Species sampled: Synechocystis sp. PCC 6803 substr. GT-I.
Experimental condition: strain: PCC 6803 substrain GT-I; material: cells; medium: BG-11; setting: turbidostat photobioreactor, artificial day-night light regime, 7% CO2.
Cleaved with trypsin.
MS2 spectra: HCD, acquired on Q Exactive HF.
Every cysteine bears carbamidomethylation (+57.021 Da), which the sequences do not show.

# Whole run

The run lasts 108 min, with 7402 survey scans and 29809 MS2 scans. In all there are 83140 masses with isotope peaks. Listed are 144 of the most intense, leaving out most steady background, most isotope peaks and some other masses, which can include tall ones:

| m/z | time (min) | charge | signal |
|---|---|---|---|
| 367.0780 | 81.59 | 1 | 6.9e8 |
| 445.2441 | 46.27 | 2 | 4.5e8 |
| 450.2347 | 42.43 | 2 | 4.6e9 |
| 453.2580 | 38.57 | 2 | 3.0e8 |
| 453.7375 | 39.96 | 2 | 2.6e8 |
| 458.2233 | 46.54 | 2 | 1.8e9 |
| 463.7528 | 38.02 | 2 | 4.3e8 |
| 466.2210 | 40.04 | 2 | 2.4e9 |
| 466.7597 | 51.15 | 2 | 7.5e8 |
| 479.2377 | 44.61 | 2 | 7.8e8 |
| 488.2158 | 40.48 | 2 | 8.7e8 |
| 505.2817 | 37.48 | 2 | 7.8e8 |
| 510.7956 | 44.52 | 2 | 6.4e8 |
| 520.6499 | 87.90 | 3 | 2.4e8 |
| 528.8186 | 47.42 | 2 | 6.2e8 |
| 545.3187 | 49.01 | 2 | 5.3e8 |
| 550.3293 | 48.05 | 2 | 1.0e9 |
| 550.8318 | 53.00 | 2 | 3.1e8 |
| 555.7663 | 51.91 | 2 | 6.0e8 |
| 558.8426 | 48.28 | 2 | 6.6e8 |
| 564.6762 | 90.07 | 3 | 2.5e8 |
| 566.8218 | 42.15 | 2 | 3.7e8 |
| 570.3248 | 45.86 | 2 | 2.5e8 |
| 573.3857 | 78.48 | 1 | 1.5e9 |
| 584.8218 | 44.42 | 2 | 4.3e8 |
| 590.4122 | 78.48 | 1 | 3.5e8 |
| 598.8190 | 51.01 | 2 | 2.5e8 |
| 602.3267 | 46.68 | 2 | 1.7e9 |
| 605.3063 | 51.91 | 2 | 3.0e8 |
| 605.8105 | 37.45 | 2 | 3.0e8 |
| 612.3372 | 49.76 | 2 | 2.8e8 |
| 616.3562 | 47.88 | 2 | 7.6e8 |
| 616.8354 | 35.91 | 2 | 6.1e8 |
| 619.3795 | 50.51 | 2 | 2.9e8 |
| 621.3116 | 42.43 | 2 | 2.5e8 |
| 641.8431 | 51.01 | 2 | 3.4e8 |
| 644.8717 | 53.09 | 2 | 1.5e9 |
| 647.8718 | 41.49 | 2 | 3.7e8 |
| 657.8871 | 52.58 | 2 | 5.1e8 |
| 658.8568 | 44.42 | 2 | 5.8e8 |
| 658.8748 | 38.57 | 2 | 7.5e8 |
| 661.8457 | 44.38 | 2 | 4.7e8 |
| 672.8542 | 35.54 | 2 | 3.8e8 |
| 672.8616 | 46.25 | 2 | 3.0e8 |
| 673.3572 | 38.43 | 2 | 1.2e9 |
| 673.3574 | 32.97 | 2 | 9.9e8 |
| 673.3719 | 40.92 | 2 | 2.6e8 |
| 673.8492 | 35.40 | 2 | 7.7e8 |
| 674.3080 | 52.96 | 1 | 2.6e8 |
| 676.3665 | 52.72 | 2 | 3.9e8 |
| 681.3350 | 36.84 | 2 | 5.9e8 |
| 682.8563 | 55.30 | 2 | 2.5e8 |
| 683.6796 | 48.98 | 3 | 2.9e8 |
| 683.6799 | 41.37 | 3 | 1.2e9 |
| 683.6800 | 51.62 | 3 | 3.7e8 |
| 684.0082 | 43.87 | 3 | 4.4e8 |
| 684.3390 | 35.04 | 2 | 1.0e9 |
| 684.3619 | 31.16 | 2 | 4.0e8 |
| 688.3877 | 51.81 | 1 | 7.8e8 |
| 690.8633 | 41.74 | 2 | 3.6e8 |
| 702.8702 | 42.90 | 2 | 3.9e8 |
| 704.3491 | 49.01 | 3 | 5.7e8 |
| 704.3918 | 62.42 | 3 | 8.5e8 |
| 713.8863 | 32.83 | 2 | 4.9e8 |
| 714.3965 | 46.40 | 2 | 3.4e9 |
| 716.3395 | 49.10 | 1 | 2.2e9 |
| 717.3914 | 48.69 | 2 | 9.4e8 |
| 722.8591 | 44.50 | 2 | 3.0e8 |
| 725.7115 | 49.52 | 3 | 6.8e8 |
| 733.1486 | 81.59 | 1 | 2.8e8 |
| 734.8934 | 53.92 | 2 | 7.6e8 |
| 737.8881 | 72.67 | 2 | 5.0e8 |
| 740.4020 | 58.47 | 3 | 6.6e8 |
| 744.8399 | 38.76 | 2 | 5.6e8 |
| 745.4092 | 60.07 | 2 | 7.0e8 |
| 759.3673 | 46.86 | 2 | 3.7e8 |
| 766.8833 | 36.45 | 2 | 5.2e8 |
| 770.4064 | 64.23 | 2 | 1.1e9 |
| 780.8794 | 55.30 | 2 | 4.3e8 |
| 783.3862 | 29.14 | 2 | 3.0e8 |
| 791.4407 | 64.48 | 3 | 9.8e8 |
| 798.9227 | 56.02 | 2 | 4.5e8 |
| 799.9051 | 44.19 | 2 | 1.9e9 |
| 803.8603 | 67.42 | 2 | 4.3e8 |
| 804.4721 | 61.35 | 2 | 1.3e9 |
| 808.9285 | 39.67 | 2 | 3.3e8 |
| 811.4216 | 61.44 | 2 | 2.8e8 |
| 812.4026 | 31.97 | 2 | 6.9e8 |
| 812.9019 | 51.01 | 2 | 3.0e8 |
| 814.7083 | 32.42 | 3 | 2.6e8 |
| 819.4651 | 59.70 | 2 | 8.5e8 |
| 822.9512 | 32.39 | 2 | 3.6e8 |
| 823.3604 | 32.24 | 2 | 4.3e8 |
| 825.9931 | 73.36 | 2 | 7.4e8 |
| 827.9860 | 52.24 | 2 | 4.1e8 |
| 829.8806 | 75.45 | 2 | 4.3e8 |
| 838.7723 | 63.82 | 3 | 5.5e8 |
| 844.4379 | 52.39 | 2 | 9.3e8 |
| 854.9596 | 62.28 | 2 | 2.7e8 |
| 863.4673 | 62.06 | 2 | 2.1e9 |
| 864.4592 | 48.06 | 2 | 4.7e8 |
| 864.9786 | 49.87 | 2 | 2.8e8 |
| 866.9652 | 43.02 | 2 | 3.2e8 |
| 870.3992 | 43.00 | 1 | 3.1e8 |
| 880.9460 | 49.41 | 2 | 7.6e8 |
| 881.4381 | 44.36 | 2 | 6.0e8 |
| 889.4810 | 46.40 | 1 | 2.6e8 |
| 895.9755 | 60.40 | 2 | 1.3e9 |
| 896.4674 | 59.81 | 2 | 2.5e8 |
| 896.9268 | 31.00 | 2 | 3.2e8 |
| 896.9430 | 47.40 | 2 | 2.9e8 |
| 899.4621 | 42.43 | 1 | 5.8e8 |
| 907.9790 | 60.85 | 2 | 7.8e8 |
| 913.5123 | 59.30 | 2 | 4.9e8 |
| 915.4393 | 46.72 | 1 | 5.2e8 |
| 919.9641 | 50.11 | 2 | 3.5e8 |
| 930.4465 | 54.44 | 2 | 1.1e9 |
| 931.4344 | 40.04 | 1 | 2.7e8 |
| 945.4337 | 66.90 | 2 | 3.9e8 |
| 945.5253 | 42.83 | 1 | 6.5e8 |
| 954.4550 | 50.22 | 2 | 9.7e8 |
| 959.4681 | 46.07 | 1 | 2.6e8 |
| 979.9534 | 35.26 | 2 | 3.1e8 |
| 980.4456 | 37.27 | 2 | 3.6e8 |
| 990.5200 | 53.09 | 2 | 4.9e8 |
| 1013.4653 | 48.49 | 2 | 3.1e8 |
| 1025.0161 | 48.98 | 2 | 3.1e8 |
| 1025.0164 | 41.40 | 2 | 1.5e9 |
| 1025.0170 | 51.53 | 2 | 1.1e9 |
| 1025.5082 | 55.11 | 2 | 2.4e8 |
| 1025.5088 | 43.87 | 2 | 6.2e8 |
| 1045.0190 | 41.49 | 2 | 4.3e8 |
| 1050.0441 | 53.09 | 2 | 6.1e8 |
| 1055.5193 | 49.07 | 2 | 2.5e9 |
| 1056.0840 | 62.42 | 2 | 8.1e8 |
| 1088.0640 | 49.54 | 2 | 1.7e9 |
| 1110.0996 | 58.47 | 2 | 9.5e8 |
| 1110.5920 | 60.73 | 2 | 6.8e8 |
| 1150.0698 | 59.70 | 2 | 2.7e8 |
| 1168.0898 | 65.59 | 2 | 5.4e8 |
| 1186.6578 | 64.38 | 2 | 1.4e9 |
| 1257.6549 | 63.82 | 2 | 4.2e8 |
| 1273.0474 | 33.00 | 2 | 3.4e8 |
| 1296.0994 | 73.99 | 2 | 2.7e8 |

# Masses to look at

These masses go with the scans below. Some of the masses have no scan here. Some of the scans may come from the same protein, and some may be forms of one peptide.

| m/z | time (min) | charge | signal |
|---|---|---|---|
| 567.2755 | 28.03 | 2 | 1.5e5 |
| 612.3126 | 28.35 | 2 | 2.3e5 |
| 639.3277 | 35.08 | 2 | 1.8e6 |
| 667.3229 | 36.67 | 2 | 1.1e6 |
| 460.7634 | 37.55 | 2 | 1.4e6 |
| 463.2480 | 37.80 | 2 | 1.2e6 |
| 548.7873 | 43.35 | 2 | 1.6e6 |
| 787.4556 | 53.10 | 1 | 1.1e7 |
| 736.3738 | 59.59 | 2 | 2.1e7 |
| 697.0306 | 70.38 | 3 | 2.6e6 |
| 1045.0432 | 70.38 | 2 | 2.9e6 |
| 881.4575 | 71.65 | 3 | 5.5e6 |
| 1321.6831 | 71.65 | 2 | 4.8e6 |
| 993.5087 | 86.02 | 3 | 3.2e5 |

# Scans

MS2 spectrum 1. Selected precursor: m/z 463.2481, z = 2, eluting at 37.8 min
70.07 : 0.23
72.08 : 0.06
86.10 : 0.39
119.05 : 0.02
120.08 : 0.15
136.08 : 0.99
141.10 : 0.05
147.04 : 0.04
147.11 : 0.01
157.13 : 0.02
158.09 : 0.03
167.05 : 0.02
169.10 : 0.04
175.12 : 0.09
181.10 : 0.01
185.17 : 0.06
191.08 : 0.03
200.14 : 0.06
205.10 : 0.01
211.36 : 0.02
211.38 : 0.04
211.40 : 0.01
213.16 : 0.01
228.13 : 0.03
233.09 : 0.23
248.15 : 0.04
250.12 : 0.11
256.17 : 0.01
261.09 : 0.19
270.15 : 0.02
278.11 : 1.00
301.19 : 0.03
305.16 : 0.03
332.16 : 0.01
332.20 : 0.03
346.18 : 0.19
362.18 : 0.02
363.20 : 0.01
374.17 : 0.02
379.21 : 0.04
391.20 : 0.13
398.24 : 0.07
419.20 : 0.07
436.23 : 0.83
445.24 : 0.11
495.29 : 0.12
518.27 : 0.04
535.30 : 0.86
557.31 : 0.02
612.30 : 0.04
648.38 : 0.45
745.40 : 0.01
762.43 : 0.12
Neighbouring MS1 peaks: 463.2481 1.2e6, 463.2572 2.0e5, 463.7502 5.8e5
Candidate: YNIVGGFR (firm, 99%)
Annotated peaks:
* 175.12 = y1
* 379.21 = y3
* 436.23 = y4
* 535.30 = y5
* 648.38 = y6
* 762.43 = y7
* 278.11 = b2
* 391.20 = b3
* 158.09 = y1-NH3
* 305.16 = y2-NH3
* 362.18 = y3-NH3
* 419.20 = y4-NH3
* 518.27 = y5-NH3
* 745.40 = y7-NH3
* 261.09 = b2-NH3
* 374.17 = b3-NH3
* 250.12 = a2
* 363.20 = a3
* 185.17 = internal IV-CO
* 200.14 = internal NI-CO
* 205.10 = internal GF
* 213.16 = internal IV
* 228.13 = internal NI
* 72.08 = V immonium
* 86.10 = L/I immonium
* 120.08 = F immonium
* 136.08 = Y immonium

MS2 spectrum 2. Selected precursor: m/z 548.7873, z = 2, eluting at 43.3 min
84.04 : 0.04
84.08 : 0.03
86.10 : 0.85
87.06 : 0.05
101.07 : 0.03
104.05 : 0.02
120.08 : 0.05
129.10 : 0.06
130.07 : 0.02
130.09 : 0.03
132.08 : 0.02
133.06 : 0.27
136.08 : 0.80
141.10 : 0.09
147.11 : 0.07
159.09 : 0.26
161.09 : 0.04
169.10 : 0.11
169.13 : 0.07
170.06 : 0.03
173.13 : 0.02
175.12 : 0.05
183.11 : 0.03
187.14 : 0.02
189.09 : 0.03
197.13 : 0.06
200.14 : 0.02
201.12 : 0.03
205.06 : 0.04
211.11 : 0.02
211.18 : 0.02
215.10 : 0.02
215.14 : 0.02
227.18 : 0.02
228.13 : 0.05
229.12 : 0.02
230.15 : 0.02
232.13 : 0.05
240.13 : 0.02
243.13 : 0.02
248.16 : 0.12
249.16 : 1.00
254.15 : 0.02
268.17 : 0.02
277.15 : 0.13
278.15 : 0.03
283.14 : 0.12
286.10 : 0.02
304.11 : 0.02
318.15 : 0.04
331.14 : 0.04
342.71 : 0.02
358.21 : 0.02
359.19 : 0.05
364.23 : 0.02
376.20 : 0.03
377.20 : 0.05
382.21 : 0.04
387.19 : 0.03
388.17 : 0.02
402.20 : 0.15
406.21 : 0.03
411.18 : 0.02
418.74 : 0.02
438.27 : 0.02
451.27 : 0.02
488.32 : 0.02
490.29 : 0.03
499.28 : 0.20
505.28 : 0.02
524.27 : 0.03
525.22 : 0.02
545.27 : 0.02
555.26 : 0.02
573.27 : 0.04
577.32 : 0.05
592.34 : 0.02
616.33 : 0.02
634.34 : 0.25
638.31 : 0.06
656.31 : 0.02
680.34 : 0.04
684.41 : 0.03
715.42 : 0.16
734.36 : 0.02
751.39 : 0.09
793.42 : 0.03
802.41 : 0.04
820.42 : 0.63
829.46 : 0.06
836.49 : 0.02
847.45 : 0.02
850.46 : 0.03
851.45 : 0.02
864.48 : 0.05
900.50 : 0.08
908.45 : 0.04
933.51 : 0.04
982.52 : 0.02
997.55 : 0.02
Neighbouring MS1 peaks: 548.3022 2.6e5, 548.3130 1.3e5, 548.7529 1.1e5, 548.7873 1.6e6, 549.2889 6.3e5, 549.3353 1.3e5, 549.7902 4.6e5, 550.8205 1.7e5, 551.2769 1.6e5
Candidate: YIWGSLETK (firm, 99%)
Annotated peaks:
* 147.11 = y1
* 248.16 = y2
* 377.20 = y3
* 490.29 = y4
* 577.32 = y5
* 634.34 = y6
* 820.42 = y7
* 933.51 = y8
* 277.15 = b2
* 129.10 = y1-H2O
* 130.09 = y1-NH3
* 230.15 = y2-H2O
* 359.19 = y3-H2O
* 616.33 = y6-H2O
* 802.41 = y7-H2O
* 402.20 = y7-NH3^2+
* 249.16 = a2
* 173.13 = internal SL-CO
* 183.11 = internal SL-H2O
* 201.12 = internal SL
* 215.14 = internal LE-CO
* 243.13 = internal LE
* 331.14 = internal WGS
* 387.19 = internal GSLE
* 84.04 = E-H2O immonium
* 84.08 = K-NH3 immonium
* 86.10 = L/I immonium
* 136.08 = Y immonium
* 159.09 = W immonium

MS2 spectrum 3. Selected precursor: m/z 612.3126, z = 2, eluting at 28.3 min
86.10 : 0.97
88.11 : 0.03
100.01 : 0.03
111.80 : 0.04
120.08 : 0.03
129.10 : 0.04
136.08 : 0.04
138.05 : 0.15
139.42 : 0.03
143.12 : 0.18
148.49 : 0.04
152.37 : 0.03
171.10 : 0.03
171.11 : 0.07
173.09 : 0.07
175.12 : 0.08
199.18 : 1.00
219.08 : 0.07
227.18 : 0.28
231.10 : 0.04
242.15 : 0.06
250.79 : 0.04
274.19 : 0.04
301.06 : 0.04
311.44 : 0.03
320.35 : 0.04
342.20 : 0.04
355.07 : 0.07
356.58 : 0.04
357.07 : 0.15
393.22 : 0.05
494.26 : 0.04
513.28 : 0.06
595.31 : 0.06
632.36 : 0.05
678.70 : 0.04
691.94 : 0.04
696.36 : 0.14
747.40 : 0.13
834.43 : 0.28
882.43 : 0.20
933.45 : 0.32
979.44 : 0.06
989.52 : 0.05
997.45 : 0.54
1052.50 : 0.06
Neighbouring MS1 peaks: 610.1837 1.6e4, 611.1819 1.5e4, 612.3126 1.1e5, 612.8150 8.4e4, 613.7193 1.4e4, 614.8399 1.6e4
Candidate: LLDGETTTM(ox)VK (firm, 99%)
Annotated peaks:
* 393.22 = y3
* 494.26 = y4
* 595.31 = y5
* 696.36 = y6
* 882.43 = y8
* 997.45 = y9
* 227.18 = b2
* 342.20 = b3
* 129.10 = y1-H2O
* 632.36 = y6-CH4SO
* 933.45 = y9-CH4SO
* 979.44 = y9-H2O
* 199.18 = a2
* 231.10 = internal ET
* 86.10 = L/I immonium

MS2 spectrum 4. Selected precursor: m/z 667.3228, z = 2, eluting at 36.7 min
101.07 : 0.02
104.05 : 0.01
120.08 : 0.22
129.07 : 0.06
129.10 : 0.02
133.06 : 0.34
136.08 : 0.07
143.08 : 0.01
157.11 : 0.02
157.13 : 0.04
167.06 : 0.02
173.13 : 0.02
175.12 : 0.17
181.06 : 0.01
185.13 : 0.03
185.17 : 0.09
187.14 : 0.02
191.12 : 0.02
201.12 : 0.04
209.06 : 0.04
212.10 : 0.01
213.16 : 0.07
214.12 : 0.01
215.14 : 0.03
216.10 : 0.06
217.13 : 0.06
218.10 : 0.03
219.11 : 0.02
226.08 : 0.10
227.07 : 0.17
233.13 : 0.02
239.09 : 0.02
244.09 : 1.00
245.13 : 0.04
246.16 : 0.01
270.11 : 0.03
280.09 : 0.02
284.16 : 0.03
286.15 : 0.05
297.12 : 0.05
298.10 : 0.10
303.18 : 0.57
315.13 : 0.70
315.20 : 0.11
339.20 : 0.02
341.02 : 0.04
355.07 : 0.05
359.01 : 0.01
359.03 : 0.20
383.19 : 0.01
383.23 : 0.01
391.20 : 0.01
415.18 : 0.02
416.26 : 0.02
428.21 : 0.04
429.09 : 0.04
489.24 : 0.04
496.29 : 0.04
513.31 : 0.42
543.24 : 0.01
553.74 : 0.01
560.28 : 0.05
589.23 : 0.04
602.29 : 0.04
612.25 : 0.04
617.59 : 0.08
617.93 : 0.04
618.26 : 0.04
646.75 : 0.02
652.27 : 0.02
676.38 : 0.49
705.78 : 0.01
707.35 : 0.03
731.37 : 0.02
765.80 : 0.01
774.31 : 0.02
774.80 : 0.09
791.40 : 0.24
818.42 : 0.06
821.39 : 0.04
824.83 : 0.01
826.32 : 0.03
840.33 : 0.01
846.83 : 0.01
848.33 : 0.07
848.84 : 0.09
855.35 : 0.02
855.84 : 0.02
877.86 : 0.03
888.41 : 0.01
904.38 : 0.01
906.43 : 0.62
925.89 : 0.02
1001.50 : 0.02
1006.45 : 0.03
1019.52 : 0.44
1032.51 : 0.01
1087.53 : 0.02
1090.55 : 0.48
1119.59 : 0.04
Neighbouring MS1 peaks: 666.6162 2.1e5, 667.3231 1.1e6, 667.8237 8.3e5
Candidate: DQALDDYPIQR (firm, 99%)
Annotated peaks:
* 175.12 = y1
* 303.18 = y2
* 416.26 = y3
* 513.31 = y4
* 676.38 = y5
* 791.40 = y6
* 906.43 = y7
* 1019.52 = y8
* 1090.55 = y9
* 244.09 = b2
* 315.13 = b3
* 428.21 = b4
* 543.24 = b5
* 157.11 = y1-H2O
* 286.15 = y2-NH3
* 496.29 = y4-NH3
* 888.41 = y7-H2O
* 1001.50 = y8-H2O
* 226.08 = b2-H2O
* 227.07 = b2-NH3
* 297.12 = b3-H2O
* 298.10 = b3-NH3
* 216.10 = a2
* 157.13 = internal AL-CO
* 185.13 = internal AL
* 339.20 = internal PIQ
* 415.18 = internal ALDD
* 101.07 = Q immonium
* 136.08 = Y immonium

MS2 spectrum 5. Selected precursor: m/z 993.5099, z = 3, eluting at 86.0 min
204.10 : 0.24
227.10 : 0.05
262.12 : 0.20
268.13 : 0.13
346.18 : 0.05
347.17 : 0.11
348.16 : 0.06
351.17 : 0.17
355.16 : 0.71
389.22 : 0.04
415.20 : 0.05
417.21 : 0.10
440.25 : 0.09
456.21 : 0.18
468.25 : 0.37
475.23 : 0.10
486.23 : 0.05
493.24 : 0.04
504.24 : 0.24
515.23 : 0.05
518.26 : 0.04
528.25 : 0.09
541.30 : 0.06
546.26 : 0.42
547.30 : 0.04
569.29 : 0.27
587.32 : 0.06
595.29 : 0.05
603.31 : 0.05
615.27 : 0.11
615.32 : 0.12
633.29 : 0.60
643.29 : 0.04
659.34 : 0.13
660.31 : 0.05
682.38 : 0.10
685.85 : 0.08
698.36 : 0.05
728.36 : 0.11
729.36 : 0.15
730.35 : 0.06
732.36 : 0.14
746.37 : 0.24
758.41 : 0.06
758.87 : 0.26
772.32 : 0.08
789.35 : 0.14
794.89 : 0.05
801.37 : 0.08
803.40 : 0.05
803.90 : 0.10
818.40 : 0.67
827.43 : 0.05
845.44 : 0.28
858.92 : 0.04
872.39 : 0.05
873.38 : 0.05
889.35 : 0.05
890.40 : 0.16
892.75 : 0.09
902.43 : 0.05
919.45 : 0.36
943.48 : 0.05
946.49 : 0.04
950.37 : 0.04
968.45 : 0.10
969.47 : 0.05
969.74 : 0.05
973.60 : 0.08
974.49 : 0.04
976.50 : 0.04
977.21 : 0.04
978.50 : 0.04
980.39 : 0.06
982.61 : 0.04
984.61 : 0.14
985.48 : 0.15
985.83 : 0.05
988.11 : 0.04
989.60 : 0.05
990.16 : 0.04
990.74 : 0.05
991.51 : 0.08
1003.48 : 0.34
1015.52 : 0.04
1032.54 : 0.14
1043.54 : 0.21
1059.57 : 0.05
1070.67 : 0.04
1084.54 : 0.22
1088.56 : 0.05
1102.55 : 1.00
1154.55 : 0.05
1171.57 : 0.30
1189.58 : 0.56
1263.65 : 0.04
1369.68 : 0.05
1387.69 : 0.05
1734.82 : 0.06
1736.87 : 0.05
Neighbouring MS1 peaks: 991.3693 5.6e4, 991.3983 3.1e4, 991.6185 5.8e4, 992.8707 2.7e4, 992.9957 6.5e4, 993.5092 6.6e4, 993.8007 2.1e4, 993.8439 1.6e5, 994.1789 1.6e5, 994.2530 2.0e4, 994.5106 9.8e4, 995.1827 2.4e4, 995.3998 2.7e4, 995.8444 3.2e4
Candidate: QAFQGQETLVSPTFAELVLTPEQIFNA (firm, 99%)
Annotated peaks:
* 204.10 = y2
* 351.17 = y3
* 818.40 = y7
* 919.45 = y8
* 1032.54 = y9
* 347.17 = b3
* 475.23 = b4
* 660.31 = b6
* 789.35 = b7
* 890.40 = b8
* 1003.48 = b9
* 1102.55 = b10
* 1189.58 = b11
* 1387.69 = b13
* 1734.82 = b16
* 801.37 = y7-NH3
* 902.43 = y8-NH3
* 1015.52 = y9-NH3
* 515.23 = b5-NH3
* 643.29 = b6-NH3
* 772.32 = b7-NH3
* 872.39 = b8-H2O
* 873.38 = b8-NH3
* 985.48 = b9-H2O
* 1084.54 = b10-H2O
* 1171.57 = b11-H2O
* 1369.68 = b13-H2O
* 346.18 = internal PTF
* 348.16 = internal FAE
* 355.16 = internal PEQ
* 389.22 = internal QIF
* 417.21 = internal PTFA
* 456.21 = internal TPEQ
* 468.25 = internal PEQI
* 518.26 = internal EQIF
* 546.26 = internal PTFAE
* 615.32 = internal PEQIF
* 659.34 = internal PTFAEL
* 729.36 = internal PEQIFN

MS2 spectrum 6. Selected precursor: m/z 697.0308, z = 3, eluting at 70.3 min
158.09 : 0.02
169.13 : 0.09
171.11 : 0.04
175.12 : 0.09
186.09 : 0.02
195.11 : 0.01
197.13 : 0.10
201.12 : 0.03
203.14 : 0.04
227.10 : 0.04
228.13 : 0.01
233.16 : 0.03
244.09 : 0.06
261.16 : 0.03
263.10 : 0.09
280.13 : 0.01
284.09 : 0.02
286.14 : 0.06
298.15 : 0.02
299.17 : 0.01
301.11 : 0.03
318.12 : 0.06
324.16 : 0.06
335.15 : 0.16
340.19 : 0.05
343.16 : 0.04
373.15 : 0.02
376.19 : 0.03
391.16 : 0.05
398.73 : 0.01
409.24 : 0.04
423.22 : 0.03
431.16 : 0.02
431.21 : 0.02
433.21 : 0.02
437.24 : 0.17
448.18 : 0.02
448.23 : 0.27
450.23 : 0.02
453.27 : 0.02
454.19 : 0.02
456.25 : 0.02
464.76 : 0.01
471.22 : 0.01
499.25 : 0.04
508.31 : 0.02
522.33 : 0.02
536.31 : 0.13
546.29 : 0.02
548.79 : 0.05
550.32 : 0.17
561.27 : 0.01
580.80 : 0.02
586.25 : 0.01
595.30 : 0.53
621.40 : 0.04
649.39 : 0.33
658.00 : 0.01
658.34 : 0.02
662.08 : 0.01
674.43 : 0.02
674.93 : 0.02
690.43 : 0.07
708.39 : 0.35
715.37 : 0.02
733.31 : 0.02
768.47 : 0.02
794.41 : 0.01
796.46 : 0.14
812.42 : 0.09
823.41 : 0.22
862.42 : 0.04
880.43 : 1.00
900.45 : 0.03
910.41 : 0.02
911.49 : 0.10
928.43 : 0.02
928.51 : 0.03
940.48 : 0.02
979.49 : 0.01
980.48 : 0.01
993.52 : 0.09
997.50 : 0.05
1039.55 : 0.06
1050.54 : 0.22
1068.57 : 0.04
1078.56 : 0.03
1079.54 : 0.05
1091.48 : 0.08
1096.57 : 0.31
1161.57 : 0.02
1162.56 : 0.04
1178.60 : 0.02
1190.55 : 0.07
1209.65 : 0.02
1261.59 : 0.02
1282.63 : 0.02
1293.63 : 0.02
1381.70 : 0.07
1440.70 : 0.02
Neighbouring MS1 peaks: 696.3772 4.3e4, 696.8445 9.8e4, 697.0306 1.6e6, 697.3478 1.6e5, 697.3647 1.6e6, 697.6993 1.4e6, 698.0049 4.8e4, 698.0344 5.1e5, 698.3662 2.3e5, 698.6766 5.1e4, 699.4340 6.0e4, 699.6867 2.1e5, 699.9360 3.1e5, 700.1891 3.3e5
Candidate: VPPEIIFDQGLGDLFICR (firm, 98%)
Annotated peaks:
* 175.12 = y1
* 335.15 = y2
* 448.23 = y3
* 595.30 = y4
* 298.15 = y4^2+
* 708.39 = y5
* 823.41 = y6
* 880.43 = y7
* 993.52 = y8
* 1050.54 = y9
* 1178.60 = y10
* 1293.63 = y11
* 1440.70 = y12
* 197.13 = b2
* 423.22 = b4
* 536.31 = b5
* 649.39 = b6
* 796.46 = b7
* 911.49 = b8
* 1039.55 = b9
* 1096.57 = b10
* 1209.65 = b11
* 1381.70 = b13
* 158.09 = y1-NH3
* 318.12 = y2-NH3
* 431.21 = y3-NH3
* 862.42 = y7-H2O
* 1161.57 = y10-NH3
* 580.80 = y10-H2O^2+
* 1078.56 = b10-H2O
* 1079.54 = b10-NH3
* 169.13 = a2
* 508.31 = a5
* 621.40 = a6
* 768.47 = a7
* 1068.57 = a10
* 171.11 = internal GL
* 186.09 = internal QG
* 195.11 = internal PP
* 227.10 = internal PE
* 228.13 = internal GLG
* 233.16 = internal IF-CO
* 244.09 = internal DQ
* 261.16 = internal IF
* 263.10 = internal FD
* 286.14 = internal LGD
* 299.17 = internal QGL
* 301.11 = internal DQG
* 324.16 = internal PPE
* 340.19 = internal PEI
* 343.16 = internal GLGD
* 376.19 = internal IFD
* 391.16 = internal FDQ
* 433.21 = internal GDLF
* 437.24 = internal PPEI
* 448.18 = internal FDQG
* 453.27 = internal PEII
* 550.32 = internal PPEII
* 715.37 = internal PEIIFD

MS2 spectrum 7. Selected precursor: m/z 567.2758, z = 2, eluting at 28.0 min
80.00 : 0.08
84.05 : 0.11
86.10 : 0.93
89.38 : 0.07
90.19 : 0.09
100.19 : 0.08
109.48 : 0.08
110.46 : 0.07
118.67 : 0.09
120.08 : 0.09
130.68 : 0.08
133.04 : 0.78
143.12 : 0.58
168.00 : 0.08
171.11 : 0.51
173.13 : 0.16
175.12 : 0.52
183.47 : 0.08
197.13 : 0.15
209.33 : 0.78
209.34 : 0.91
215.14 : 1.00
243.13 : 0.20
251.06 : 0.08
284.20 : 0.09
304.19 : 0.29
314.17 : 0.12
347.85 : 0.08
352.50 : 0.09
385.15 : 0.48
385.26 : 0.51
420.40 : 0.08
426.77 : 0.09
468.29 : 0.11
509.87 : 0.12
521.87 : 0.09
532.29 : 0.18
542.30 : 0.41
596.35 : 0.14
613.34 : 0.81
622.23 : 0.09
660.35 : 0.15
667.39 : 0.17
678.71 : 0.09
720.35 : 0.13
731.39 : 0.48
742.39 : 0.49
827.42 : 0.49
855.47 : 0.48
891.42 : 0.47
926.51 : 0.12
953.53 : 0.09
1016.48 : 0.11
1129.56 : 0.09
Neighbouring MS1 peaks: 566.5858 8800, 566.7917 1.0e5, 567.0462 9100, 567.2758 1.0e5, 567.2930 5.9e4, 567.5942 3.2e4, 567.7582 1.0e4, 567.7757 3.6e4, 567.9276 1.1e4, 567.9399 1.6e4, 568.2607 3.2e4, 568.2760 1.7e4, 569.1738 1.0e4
Candidate: ELCAQM(ox)PLR (firm, 99%)
Annotated peaks:
* 175.12 = y1
* 385.26 = y3
* 532.29 = y4
* 660.35 = y5
* 731.39 = y6
* 891.42 = y7
* 243.13 = b2
* 468.29 = y4-CH4SO
* 596.35 = y5-CH4SO
* 667.39 = y6-CH4SO
* 827.42 = y7-CH4SO
* 385.15 = b3-H2O
* 215.14 = a2
* 84.05 = E-H2O immonium
* 86.10 = L/I immonium
* 133.04 = C(cam) immonium

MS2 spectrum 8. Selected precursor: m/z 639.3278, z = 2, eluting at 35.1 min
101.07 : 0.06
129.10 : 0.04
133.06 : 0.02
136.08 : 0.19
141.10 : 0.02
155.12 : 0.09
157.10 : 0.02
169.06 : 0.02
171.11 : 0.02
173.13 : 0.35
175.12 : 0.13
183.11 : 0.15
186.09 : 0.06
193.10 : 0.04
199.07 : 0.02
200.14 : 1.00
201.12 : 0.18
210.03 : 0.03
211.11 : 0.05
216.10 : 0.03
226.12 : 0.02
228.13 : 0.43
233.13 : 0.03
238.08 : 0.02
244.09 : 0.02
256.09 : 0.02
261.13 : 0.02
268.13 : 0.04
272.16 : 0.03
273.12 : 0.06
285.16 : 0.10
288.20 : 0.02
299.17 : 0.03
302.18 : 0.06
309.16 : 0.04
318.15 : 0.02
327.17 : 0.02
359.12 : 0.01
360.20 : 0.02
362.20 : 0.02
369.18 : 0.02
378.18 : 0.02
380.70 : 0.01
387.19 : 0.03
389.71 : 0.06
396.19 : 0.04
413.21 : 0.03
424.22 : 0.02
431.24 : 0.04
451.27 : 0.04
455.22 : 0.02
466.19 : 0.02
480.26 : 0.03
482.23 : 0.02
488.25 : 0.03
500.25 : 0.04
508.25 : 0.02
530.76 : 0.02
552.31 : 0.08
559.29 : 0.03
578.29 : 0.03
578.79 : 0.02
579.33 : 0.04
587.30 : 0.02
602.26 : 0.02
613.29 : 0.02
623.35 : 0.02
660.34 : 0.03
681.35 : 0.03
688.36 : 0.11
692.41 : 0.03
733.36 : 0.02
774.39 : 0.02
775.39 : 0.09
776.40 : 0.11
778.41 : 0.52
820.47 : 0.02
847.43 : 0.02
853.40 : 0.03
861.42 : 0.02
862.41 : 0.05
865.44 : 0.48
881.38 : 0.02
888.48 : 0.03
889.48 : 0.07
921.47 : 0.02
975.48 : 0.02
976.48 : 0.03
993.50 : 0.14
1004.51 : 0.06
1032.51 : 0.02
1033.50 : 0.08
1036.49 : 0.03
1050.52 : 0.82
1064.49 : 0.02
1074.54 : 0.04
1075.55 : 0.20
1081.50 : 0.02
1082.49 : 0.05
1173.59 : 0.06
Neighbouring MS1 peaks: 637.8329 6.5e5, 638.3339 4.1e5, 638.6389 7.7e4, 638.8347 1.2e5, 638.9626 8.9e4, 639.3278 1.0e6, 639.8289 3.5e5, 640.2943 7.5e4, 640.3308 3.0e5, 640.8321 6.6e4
Candidate: NLGQSPETYLR (firm, 99%)
Annotated peaks:
* 175.12 = y1
* 288.20 = y2
* 451.27 = y3
* 552.31 = y4
* 681.35 = y5
* 778.41 = y6
* 389.71 = y6^2+
* 865.44 = y7
* 993.50 = y8
* 1050.52 = y9
* 228.13 = b2
* 285.16 = b3
* 413.21 = b4
* 500.25 = b5
* 380.70 = y6-H2O^2+
* 847.43 = y7-H2O
* 424.22 = y7-H2O^2+
* 975.48 = y8-H2O
* 976.48 = y8-NH3
* 488.25 = y8-H2O^2+
* 1032.51 = y9-H2O
* 1033.50 = y9-NH3
* 211.11 = b2-NH3
* 268.13 = b3-NH3
* 396.19 = b4-NH3
* 482.23 = b5-H2O
* 200.14 = a2
* 171.11 = internal LG
* 186.09 = internal GQ
* 216.10 = internal QS
* 273.12 = internal GQS
* 299.17 = internal LGQ
* 101.07 = Q immonium
* 136.08 = Y immonium
Probably mixed in: TVADLSPSEISR/2 at m/z 637.83, with b2 201.12, b3 272.16, b4 387.19, y6 688.36, y7 775.39, y8 888.48, y10 1074.54

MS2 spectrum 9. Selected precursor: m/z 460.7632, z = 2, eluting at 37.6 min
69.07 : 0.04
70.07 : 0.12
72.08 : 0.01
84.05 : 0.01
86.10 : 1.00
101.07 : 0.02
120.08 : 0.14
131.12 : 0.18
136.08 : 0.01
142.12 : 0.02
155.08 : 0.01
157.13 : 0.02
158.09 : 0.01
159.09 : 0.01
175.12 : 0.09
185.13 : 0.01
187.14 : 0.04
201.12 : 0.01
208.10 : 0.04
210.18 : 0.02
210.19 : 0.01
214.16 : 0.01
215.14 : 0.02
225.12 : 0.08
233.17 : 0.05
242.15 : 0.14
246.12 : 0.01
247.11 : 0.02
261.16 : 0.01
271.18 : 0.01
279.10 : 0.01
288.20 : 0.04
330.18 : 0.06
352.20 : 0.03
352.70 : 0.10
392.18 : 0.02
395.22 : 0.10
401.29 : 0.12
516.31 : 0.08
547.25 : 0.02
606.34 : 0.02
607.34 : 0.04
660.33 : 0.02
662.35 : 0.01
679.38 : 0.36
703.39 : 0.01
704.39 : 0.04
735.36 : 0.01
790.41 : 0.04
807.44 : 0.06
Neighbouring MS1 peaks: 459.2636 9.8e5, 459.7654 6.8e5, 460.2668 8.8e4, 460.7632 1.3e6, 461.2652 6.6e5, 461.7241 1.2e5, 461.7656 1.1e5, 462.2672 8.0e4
Candidate: IQYDLIR (firm, 99%)
Annotated peaks:
* 175.12 = y1
* 288.20 = y2
* 401.29 = y3
* 516.31 = y4
* 679.38 = y5
* 807.44 = y6
* 242.15 = b2
* 158.09 = y1-NH3
* 271.18 = y2-NH3
* 662.35 = y5-NH3
* 790.41 = y6-NH3
* 395.22 = y6-H2O^2+
* 225.12 = b2-NH3
* 214.16 = a2
* 279.10 = internal YD
* 392.18 = internal YDL
* 84.05 = Q-NH3 immonium
* 86.10 = L/I immonium
* 101.07 = Q immonium
* 136.08 = Y immonium

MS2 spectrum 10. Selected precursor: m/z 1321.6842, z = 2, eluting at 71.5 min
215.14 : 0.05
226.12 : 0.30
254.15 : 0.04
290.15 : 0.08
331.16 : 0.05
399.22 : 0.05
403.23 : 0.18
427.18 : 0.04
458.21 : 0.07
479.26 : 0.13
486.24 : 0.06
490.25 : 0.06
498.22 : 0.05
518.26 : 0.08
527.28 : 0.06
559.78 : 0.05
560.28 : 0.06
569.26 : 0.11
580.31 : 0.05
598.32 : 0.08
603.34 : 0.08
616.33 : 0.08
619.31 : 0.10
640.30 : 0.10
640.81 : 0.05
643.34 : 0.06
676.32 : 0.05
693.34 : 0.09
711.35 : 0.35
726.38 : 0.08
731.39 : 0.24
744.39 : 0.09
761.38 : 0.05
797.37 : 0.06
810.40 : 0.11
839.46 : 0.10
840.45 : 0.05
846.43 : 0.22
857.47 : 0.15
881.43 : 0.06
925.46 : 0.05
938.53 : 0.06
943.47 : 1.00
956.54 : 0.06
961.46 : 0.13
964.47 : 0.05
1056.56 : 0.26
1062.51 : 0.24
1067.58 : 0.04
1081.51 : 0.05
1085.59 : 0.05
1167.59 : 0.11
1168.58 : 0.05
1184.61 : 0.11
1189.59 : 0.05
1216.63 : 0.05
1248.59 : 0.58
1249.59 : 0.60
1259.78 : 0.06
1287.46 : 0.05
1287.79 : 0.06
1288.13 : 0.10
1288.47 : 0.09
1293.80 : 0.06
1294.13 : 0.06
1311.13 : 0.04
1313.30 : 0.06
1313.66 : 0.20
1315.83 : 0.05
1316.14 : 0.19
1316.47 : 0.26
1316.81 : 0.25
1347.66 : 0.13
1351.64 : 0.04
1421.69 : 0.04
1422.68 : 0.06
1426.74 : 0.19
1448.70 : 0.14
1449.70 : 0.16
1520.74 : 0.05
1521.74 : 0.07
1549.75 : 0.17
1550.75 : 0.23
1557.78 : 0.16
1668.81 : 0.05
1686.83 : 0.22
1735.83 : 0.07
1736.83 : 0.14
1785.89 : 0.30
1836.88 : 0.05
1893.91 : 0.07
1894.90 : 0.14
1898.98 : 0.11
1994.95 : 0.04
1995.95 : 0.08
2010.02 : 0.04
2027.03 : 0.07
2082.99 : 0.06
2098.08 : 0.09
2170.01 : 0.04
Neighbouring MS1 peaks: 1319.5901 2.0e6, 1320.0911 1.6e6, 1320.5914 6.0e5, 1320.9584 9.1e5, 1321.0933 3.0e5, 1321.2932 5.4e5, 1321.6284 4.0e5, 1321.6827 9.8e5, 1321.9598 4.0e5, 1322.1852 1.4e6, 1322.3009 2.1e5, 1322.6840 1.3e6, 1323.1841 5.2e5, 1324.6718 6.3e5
Candidate: TITTQAQIVEMLEQLPDGALDEVK (firm, 99%)
Annotated peaks:
* 490.25 = y4
* 603.34 = y5
* 731.39 = y7
* 943.47 = y9
* 1056.56 = y10
* 1184.61 = y11
* 1313.66 = y12
* 1426.74 = y13
* 1557.78 = y14
* 1686.83 = y15
* 1785.89 = y16
* 1898.98 = y17
* 2027.03 = y18
* 2098.08 = y19
* 215.14 = b2
* 616.33 = b6
* 744.39 = b7
* 857.47 = b8
* 956.54 = b9
* 1085.59 = b10
* 1216.63 = b11
* 925.46 = y9-H2O
* 1167.59 = y11-NH3
* 1668.81 = y15-H2O
* 2010.02 = y18-NH3
* 399.22 = b4-H2O
* 527.28 = b5-H2O
* 598.32 = b6-H2O
* 726.38 = b7-H2O
* 839.46 = b8-H2O
* 840.45 = b8-NH3
* 938.53 = b9-H2O
* 1067.58 = b10-H2O
* 331.16 = internal TTQ
* 569.26 = internal PDGALD
Probably mixed in: MTPQPGVPAEEAAAAVAAESSTGTWTTVWTDNLTDLDR/3 at m/z 1320.62, with y2 290.15, y3 403.23, b4 458.21, y4 518.26, y5 619.31, b7 711.35, y7 846.43, y8 961.46, y9 1062.51, y10 1248.59, y11 1347.66, y12 1448.70, b16 1520.74, y13 1549.75, y14 1735.83, y15 1836.88, y16 1893.91, y17 1994.95

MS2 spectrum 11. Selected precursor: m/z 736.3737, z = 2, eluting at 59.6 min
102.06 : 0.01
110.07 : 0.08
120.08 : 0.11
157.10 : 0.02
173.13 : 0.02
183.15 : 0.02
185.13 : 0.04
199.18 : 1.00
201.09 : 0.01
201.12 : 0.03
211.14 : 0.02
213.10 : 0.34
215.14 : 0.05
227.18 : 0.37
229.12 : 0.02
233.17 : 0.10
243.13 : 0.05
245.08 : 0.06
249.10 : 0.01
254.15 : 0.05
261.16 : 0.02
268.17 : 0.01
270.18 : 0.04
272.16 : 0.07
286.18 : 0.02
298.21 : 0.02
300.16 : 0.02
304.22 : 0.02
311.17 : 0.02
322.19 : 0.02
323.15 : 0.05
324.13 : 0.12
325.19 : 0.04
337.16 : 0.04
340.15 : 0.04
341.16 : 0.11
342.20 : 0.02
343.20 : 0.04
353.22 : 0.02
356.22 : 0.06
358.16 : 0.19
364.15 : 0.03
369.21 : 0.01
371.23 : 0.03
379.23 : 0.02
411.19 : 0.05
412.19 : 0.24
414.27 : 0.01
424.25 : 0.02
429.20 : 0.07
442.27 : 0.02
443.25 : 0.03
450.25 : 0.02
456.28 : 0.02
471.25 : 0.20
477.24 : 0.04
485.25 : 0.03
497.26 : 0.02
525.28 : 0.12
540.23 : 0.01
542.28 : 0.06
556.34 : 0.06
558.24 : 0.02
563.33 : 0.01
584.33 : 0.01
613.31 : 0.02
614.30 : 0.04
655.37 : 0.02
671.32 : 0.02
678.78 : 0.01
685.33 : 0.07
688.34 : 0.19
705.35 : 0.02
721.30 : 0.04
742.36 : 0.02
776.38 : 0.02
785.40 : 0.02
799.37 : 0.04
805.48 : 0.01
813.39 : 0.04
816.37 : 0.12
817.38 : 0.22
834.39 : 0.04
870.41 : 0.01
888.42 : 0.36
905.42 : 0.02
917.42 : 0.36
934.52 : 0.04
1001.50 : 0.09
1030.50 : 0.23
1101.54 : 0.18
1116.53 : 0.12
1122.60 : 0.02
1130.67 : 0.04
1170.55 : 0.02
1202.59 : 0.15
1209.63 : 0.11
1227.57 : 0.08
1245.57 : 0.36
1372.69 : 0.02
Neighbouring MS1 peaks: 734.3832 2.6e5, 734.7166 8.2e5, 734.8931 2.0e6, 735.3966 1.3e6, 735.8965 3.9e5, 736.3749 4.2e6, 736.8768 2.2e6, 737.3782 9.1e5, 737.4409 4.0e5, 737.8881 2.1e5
Candidate: LIEDLAEYLAQHG (firm, 99%)
Annotated peaks:
* 213.10 = y2
* 341.16 = y3
* 412.19 = y4
* 525.28 = y5
* 688.34 = y6
* 817.38 = y7
* 888.42 = y8
* 1001.50 = y9
* 1116.53 = y10
* 1245.57 = y11
* 227.18 = b2
* 356.22 = b3
* 471.25 = b4
* 584.33 = b5
* 655.37 = b6
* 323.15 = y3-H2O
* 324.13 = y3-NH3
* 671.32 = y6-NH3
* 799.37 = y7-H2O
* 870.41 = y8-H2O
* 1227.57 = y11-H2O
* 199.18 = a2
* 443.25 = a4
* 556.34 = a5
* 185.13 = internal LA
* 201.09 = internal AE
* 201.12 = internal DL-CO
* 215.14 = internal IE-CO
* 229.12 = internal DL
* 243.13 = internal IE
* 245.08 = internal ED
* 300.16 = internal DLA
* 337.16 = internal AQH
* 340.15 = internal IED-H2O
* 358.16 = internal IED
* 364.15 = internal AEY
* 429.20 = internal EDLA
* 450.25 = internal LAQH
* 477.24 = internal LAEY
* 102.06 = E immonium
* 110.07 = H immonium

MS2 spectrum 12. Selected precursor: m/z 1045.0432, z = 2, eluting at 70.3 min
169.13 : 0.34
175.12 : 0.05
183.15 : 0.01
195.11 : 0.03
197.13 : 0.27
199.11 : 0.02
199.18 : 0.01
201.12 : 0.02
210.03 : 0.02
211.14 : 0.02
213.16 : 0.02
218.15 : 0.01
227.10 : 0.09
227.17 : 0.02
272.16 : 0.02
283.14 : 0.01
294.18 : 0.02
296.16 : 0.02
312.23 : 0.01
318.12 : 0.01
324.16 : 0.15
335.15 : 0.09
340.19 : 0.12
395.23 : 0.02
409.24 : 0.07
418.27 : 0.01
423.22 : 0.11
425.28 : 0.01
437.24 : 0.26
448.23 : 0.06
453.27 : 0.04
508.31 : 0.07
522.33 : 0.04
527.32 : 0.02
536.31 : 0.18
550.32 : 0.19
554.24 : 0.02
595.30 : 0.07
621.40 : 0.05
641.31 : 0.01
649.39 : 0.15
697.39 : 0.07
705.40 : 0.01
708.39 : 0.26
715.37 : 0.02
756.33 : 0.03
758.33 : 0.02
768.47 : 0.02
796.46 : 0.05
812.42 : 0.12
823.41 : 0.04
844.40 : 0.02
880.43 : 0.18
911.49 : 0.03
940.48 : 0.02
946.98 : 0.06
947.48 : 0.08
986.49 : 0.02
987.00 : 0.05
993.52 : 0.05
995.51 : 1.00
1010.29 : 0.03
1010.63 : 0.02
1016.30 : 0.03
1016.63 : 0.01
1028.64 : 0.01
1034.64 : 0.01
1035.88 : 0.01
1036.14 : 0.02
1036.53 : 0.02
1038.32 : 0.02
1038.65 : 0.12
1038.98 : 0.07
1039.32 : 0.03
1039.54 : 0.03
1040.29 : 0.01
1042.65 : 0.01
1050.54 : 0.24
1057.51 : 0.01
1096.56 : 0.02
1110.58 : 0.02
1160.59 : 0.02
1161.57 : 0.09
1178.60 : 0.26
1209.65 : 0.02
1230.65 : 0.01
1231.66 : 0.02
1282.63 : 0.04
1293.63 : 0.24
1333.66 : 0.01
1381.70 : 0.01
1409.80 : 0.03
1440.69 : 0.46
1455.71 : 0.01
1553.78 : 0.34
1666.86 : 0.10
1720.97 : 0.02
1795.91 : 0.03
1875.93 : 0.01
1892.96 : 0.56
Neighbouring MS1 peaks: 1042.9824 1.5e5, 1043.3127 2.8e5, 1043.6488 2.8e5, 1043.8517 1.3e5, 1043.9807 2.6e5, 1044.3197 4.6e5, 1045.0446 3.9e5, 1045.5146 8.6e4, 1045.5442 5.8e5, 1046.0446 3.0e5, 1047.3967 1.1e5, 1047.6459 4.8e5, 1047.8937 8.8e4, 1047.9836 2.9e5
Same neutral mass as scan 6, at another charge and at about the same time. Recurring here: scan 6's y5, y6, y7, y8, y9, y10, y11 and y12.
Candidate: VPPEIIFDQGLGDLFICR (firm, 99%)
Annotated peaks:
* 175.12 = y1
* 335.15 = y2
* 448.23 = y3
* 595.30 = y4
* 708.39 = y5
* 823.41 = y6
* 880.43 = y7
* 993.52 = y8
* 1050.54 = y9
* 1178.60 = y10
* 1293.63 = y11
* 1440.69 = y12
* 1553.78 = y13
* 1666.86 = y14
* 1795.91 = y15
* 1892.96 = y16
* 946.98 = y16^2+
* 995.51 = y17^2+
* 197.13 = b2
* 294.18 = b3
* 423.22 = b4
* 536.31 = b5
* 649.39 = b6
* 796.46 = b7
* 911.49 = b8
* 1039.54 = b9
* 1096.56 = b10
* 1209.65 = b11
* 1381.70 = b13
* 318.12 = y2-NH3
* 1160.59 = y10-H2O
* 1161.57 = y10-NH3
* 1875.93 = y16-NH3
* 987.00 = y17-NH3^2+
* 169.13 = a2
* 395.23 = a4
* 508.31 = a5
* 621.40 = a6
* 768.47 = a7
* 1036.53 = precursor-NH3^2+
* 195.11 = internal PP
* 199.11 = internal PE-CO
* 199.18 = internal II-CO
* 227.10 = internal PE
* 227.17 = internal II
* 324.16 = internal PPE
* 340.19 = internal PEI
* 437.24 = internal PPEI
* 453.27 = internal PEII
* 550.32 = internal PPEII
* 697.39 = internal PPEIIF
* 715.37 = internal PEIIFD
* 947.48 = y16^2+ iso1

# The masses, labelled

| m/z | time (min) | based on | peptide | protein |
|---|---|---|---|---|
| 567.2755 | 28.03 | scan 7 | ELCAQM(ox)PLR | lim17 |
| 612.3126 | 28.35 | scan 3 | LLDGETTTM(ox)VK | uvrD |
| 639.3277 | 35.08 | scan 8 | NLGQSPETYLR | uvrD |
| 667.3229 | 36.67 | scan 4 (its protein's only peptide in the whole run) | DQALDDYPIQR | Sll1092 protein (P74243) (rests on one peptide) |
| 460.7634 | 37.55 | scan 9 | IQYDLIR | uvrD |
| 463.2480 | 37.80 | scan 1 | YNIVGGFR | uvrD |
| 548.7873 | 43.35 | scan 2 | YIWGSLETK | uvrD |
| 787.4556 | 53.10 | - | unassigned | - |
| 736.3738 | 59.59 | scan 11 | LIEDLAEYLAQHG | Slr1533 protein (P74219) |
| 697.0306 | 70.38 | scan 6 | VPPEIIFDQGLGDLFICR | icfA |
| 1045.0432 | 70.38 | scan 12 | VPPEIIFDQGLGDLFICR | icfA |
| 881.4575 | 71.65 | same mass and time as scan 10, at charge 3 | TITTQAQIVEMLEQLPDGALDEVK | Ssr6048 protein (Q6YRV6) |
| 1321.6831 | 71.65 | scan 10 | TITTQAQIVEMLEQLPDGALDEVK | Ssr6048 protein (Q6YRV6) |
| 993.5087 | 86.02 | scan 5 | QAFQGQETLVSPTFAELVLTPEQIFNA | Slr1378 protein (P73158) |

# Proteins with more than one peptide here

- Scans 1, 2, 3, 8 and 9: 5 peptides of ATP-dependent DNA helicase (uvrD, P73465). These scans cover residues 190-200, 268-274, 326-336, 434-441 and 676-684 of its 793 residues.